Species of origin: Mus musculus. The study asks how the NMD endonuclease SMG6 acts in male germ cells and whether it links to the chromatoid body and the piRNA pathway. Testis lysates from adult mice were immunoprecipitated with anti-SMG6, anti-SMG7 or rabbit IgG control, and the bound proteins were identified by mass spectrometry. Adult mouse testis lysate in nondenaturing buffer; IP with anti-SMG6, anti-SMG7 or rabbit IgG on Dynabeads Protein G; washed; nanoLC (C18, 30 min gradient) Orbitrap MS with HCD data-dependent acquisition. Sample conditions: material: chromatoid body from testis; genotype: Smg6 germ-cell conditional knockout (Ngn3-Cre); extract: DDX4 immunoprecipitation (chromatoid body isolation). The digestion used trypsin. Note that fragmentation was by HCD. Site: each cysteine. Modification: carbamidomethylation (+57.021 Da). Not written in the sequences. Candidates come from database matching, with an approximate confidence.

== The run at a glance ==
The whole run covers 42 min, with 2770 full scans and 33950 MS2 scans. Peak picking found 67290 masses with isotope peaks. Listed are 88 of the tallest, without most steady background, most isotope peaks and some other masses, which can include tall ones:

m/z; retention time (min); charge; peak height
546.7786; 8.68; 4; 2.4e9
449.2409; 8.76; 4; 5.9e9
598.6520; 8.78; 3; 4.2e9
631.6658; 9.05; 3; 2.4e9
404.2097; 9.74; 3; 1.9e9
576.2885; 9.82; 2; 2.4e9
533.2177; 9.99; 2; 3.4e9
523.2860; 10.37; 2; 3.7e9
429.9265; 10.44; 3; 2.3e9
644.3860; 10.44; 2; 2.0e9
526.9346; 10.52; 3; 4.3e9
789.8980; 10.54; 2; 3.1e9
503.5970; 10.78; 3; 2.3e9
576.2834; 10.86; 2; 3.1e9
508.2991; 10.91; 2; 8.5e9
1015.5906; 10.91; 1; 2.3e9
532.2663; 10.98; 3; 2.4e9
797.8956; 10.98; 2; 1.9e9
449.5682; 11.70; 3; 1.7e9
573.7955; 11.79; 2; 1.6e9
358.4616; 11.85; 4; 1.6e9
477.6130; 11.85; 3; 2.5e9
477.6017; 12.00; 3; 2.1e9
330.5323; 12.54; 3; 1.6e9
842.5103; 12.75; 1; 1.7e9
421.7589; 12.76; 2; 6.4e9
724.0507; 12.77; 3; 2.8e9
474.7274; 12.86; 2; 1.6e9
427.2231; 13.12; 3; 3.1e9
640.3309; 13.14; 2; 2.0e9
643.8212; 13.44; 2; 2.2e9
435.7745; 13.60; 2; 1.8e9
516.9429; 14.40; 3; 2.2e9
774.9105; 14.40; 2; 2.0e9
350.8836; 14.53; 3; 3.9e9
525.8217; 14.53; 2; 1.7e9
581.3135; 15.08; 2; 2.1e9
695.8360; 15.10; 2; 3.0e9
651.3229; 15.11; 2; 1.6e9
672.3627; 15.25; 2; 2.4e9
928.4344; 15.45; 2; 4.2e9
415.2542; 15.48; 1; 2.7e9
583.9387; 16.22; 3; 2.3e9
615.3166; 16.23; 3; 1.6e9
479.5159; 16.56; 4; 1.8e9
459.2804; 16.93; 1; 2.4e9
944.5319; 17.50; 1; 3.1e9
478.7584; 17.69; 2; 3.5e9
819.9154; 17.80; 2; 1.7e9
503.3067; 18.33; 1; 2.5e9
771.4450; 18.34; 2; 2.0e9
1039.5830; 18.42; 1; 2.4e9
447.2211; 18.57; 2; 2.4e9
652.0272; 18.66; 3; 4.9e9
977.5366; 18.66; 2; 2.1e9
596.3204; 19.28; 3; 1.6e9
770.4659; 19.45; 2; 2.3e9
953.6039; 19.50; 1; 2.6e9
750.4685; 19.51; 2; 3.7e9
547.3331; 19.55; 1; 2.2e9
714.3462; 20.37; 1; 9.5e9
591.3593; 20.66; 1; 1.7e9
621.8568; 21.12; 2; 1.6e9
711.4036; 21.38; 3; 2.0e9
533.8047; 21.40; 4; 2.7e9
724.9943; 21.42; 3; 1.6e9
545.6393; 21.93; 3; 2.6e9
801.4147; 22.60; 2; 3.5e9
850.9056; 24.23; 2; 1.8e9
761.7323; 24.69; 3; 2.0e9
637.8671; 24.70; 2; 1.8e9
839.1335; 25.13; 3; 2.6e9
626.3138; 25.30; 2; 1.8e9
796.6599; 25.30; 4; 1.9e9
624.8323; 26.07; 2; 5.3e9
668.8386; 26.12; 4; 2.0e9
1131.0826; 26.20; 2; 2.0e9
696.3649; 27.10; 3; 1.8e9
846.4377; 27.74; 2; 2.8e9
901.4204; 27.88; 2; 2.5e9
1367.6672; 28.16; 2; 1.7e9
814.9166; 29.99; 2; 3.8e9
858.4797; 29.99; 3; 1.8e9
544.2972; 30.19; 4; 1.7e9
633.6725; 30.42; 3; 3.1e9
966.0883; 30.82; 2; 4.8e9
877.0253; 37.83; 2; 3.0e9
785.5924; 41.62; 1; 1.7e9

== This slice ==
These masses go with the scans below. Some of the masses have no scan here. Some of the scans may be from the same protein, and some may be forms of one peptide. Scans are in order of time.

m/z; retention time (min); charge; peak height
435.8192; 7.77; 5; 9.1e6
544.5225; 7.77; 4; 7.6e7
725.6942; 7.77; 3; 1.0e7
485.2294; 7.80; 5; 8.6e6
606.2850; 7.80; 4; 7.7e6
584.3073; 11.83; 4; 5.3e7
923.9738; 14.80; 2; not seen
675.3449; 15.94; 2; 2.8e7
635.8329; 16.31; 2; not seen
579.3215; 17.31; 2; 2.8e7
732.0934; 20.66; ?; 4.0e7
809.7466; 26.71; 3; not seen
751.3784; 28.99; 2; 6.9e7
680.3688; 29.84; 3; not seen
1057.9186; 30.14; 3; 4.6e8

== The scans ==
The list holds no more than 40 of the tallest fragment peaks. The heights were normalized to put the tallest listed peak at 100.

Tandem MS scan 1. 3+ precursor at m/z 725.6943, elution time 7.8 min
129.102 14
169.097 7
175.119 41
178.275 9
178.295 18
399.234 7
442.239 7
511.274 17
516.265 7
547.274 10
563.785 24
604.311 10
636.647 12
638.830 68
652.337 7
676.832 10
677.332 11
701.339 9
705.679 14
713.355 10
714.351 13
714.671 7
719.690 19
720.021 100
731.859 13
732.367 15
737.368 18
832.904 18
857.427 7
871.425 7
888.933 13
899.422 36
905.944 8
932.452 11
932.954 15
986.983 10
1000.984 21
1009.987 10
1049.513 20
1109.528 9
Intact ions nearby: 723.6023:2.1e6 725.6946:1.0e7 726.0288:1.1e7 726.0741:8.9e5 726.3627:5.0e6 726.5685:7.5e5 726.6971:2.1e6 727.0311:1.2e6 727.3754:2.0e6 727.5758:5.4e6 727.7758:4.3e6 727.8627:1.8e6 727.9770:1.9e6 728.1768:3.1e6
Peak identities: 175.119 y1 +R; 511.274 y4 +AQH; 737.368 y6 +PE; 1049.513 y9 +PSQ; 638.830 y11^2 +AR; 731.859 y13^2 +GE; 1009.987 y18^2; 399.234 b3 +RLE; 713.355 b6 +QGE; 899.422 b8 +GE; 563.785 b10^2 +AR; 832.904 b15^2; 932.452 b17^2 +AQ; 1000.984 b18^2 +H; 1109.528 b10-NH3; 871.425 a8; 719.690 precursor-H2O^3; 720.021 precursor-NH3^3; 732.367 y13^2 13C; 932.954 b17^2 13C
Candidate peptides:
  RLEQGEGEARPSQPEAQHR 99%
Protein: Golgin subfamily A member 4 (Golga4, Q91VW5)

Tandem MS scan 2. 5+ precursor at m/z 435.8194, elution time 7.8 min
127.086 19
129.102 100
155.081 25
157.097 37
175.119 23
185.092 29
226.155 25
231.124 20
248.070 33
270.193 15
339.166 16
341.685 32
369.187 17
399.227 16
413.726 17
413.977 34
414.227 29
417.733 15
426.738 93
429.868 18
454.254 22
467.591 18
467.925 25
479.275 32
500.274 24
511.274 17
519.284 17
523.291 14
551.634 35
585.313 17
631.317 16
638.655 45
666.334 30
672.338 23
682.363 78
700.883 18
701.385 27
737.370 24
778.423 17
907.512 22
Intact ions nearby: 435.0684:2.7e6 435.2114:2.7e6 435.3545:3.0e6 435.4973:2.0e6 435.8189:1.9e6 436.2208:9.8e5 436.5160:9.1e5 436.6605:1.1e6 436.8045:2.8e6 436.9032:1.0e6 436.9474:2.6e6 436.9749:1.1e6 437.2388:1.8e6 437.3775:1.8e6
The same neutral mass as scan 1, in a different charge state and at about the same time. Shared peaks include that scan's y1, y4 and y6.
Peak identities: 175.119 y1 +R; 511.274 y4 +AQH; 737.370 y6 +PE; 369.187 y6^2; 270.193 b2 +RL; 127.086 b2-NH3^2
Candidate peptides:
  RLEQGEGEARPSQPEAQHR 90%
Protein: Golgin subfamily A member 4 (Golga4, Q91VW5)

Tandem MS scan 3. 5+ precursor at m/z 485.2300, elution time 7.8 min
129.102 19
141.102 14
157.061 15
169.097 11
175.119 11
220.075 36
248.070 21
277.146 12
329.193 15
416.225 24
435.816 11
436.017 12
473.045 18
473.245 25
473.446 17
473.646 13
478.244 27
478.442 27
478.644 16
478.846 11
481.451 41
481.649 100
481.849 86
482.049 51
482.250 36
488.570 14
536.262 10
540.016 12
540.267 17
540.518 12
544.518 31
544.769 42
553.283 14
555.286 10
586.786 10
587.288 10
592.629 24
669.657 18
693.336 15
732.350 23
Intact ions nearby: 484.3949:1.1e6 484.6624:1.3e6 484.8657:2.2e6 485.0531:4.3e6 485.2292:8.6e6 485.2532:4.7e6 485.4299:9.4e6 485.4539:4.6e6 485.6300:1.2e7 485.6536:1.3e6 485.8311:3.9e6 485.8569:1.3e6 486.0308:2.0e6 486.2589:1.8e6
Peak identities: 175.119 y1 +R; 329.193 y3 +PG; 416.225 y4 +S; 553.283 y5 +H; 277.146 y5^2; 536.262 y11^2; 586.786 y12^2 +T; 732.350 y15^2 +PGH; 488.570 y15^3; 592.629 y18^3 +PSK; 669.657 y21^3 +GSS; 693.336 y22^3 +A; 435.816 y23^5 +P; 248.070 b2 +CS; 220.075 a2; 436.017 y23^5 13C; 587.288 y12^2 13C
Candidate peptides:
  CSPAGSSPSKPGHTSSSSGLHSPGR 90%
Protein: Ankyrin repeat and LEM domain-containing protein 2 (Ankle2, Q6P1H6)

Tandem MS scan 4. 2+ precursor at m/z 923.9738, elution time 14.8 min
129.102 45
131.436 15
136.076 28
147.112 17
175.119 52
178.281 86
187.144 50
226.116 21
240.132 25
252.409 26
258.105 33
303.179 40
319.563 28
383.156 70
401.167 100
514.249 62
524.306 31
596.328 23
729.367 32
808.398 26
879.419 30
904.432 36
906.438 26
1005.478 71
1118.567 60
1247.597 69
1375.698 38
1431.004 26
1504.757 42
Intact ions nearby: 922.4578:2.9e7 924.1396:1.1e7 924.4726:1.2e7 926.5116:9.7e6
Peak identities: 175.119 y1 +R; 303.179 y2 +Q; 904.432 y7; 1005.478 y8 +T; 1118.567 y9 +L; 1247.597 y10 +E; 1375.698 y11 +K; 1504.757 y12 +E; 729.367 b6; 808.398 y13-NH3^2; 187.144 a2
Candidate peptides:
  TLQEKELTCQALEQR 99%
Protein: Golgin subfamily A member 4 (Golga4, Q91VW5)

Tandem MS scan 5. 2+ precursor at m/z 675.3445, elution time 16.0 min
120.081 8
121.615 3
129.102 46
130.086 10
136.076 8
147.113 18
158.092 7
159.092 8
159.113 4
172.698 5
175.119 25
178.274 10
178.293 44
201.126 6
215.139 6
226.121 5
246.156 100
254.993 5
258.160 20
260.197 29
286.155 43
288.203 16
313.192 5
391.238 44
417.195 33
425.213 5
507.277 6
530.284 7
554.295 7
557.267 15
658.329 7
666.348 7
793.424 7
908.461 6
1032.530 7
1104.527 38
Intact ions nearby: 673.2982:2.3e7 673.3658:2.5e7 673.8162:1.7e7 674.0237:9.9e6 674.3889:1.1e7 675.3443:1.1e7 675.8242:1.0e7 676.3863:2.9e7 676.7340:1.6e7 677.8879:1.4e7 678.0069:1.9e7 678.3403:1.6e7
Peak identities: 175.119 y1 +R; 246.156 y2 +A; 793.424 y7; 557.267 b5; 1104.527 b10; 158.092 y1-NH3; 425.213 b4-NH3; 129.102 a2; 666.348 precursor-H2O^2; 120.081 imm. F
Candidate peptides:
  GVREDIATFDAR 90%
Protein: Cytoplasmic dynein 2 heavy chain 1 (Dync2h1, Q45VK7)

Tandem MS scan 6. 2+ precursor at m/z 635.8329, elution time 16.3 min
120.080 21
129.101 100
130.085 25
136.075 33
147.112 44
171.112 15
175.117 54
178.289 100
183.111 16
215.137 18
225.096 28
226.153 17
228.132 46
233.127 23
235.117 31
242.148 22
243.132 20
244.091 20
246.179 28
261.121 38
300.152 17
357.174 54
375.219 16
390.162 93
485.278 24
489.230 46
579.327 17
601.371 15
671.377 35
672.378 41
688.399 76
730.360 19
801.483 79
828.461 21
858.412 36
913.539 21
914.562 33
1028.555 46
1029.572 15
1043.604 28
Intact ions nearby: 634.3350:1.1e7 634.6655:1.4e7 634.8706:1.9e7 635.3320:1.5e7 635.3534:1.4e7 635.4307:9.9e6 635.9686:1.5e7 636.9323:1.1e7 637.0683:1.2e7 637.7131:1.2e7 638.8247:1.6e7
Peak identities: 175.117 y1 +R; 485.278 y4 +PNV; 730.360 y6 +NM; 858.412 y7 +Q; 243.132 b2 +IE; 300.152 b3 +G; 357.174 y6-NH3^2; 215.137 a2
Candidate peptides:
  IEGIQNMPNVR 90%
Protein: Sarcosine dehydrogenase, mitochondrial (Sardh, Q99LB7)

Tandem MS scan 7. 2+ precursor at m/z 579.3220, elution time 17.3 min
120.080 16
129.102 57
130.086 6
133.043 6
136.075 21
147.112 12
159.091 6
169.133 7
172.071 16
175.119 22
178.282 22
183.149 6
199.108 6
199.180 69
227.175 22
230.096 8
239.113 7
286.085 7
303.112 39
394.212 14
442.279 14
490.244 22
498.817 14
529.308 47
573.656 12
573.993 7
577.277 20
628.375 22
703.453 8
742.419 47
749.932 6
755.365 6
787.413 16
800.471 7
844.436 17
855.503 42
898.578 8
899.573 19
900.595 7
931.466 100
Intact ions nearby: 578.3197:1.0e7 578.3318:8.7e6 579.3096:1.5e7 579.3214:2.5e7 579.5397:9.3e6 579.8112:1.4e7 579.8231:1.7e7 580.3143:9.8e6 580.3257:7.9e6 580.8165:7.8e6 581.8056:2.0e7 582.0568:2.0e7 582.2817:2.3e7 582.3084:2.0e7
Peak identities: 175.119 y1 +R; 490.244 y4 +PMS; 577.277 y5 +S; 787.413 y7 +PL; 394.212 y7^2; 844.436 y8 +G; 931.466 y9 +S; 227.175 b2 +LI; 199.180 a2
Candidate peptides:
  LISGPLSPMSR 99%
Protein: Protein PRRC2A (Prrc2a, Q7TSC1)

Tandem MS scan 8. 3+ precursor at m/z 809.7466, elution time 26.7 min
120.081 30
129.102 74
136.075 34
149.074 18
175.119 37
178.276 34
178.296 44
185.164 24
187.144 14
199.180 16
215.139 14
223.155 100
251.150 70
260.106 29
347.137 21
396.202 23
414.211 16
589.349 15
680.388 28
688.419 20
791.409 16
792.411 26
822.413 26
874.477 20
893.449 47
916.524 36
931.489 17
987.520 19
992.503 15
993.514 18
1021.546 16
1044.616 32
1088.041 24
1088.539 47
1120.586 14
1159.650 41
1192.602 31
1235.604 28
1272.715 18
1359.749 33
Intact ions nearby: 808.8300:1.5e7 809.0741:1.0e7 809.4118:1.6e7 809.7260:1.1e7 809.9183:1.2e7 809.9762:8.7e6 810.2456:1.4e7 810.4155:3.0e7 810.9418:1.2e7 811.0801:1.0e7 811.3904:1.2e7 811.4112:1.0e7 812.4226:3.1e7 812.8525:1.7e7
Peak identities: nothing assigned
Candidate peptides: no confident match

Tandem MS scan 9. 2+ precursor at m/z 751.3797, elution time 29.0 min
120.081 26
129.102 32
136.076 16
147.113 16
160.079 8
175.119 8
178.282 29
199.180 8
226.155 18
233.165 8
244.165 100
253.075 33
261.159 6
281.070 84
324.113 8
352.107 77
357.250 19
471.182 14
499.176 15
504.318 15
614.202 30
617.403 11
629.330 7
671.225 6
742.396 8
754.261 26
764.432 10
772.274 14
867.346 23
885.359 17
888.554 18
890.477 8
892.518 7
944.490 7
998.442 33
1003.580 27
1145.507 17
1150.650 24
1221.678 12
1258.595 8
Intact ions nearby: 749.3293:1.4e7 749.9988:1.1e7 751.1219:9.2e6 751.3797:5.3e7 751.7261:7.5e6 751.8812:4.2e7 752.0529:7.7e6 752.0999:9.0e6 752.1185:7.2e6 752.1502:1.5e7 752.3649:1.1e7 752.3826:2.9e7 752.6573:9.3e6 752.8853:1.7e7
Peak identities: 147.113 y1 +K; 244.165 y2 +P; 1258.595 b12; 129.102 y1-H2O; 226.155 y2-H2O
Candidate peptides:
  KATDTDPSQVSQPK 60%
Protein: EMILIN-2 (Emilin2, Q8K482), if the peptide is right

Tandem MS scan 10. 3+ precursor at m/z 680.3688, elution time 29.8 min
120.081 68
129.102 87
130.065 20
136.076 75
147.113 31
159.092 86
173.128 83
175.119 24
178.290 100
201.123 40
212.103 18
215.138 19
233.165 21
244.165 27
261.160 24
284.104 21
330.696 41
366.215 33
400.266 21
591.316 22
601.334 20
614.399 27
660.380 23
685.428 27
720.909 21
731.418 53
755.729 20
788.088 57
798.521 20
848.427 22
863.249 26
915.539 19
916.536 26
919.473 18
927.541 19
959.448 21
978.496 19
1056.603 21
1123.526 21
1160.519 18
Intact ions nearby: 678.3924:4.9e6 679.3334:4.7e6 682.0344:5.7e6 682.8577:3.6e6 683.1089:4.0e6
Peak identities: 175.119 y1 +R; 400.266 y3 +PK; 614.399 y5 +TL; 685.428 y6 +A; 798.521 y7 +L; 1056.603 y9 +EE; 720.909 y13^2; 284.104 b2-NH3; 159.092 imm. W
Candidate peptides:
  WNAQVAEIAEELATLPKR 90%
Protein: Cytoplasmic dynein 2 heavy chain 1 (Dync2h1, Q45VK7)

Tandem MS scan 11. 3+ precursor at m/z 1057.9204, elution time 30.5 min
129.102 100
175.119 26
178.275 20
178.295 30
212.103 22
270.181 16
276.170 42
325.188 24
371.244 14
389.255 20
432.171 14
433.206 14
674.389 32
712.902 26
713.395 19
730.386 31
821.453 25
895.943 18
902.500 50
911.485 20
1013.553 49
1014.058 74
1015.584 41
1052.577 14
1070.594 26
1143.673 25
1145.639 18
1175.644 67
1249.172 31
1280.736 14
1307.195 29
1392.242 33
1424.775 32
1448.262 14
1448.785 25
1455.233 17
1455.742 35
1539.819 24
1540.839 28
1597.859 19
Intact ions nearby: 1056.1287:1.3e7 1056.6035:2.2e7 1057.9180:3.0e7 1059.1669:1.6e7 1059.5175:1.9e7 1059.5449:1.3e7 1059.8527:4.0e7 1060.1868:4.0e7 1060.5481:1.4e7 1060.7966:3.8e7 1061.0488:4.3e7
Peak identities: 175.119 y1 +R; 902.500 y8; 1015.584 y9 +I; 1143.673 y10 +K; 1280.736 y11 +H; 1424.775 y13 +GS; 712.902 y13^2; 1539.819 y14 +D; 1013.553 y18^2; 1175.644 y21^2 +PNL; 1249.172 y22^2 +F; 1448.262 y26^2; 276.170 b2 +FK; 389.255 b3 +L; 674.389 b6 +GLD; 821.453 b7 +F; 1145.639 b10 +PNL; 371.244 b3-H2O; 212.103 int. PN; 325.188 int. PNL; 433.206 int. GLDF; 1014.058 y18^2 13C
Candidate peptides:
  FKLGLDFPNLPYLIDGSHKITQSNAILR as its M+1 isotope 90%
Protein: Glutathione S-transferase Mu 1 (Gstm1, P10649) (or a close relative)

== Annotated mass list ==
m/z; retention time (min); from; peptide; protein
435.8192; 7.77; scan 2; RLEQGEGEARPSQPEAQHR; Golga4
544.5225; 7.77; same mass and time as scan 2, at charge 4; RLEQGEGEARPSQPEAQHR; Golga4
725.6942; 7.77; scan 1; RLEQGEGEARPSQPEAQHR; Golga4
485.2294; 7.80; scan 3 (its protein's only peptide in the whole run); CSPAGSSPSKPGHTSSSSGLHSPGR; Ankle2 (rests on one peptide)
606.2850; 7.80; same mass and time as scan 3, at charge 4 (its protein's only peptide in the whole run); CSPAGSSPSKPGHTSSSSGLHSPGR; Ankle2 (rests on one peptide)
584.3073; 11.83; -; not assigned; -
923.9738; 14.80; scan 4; TLQEKELTCQALEQR; Golga4
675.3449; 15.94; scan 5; GVREDIATFDAR; Dync2h1
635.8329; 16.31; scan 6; IEGIQNMPNVR; Sardh
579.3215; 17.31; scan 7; LISGPLSPMSR; Prrc2a
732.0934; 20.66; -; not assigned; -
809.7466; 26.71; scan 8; not assigned; -
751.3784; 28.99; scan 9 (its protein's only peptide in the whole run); KATDTDPSQVSQPK (uncertain); Emilin2, if the peptide is right (rests on one peptide)
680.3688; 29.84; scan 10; WNAQVAEIAEELATLPKR; Dync2h1
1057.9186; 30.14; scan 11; FKLGLDFPNLPYLIDGSHKITQSNAILR as its M+1 isotope; Gstm1 (or a close relative)

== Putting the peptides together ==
- Scans 1, 2 and 4: 2 peptides of Golgin subfamily A member 4 (Golga4, Q91VW5). These scans cover residues 1769-1787 and 1852-1866 of its 2238 residues.
- Scans 5 and 10: 2 peptides of Cytoplasmic dynein 2 heavy chain 1 (Dync2h1, Q45VK7). These scans cover residues 3041-3052 and 3185-3202 of its 4306 residues.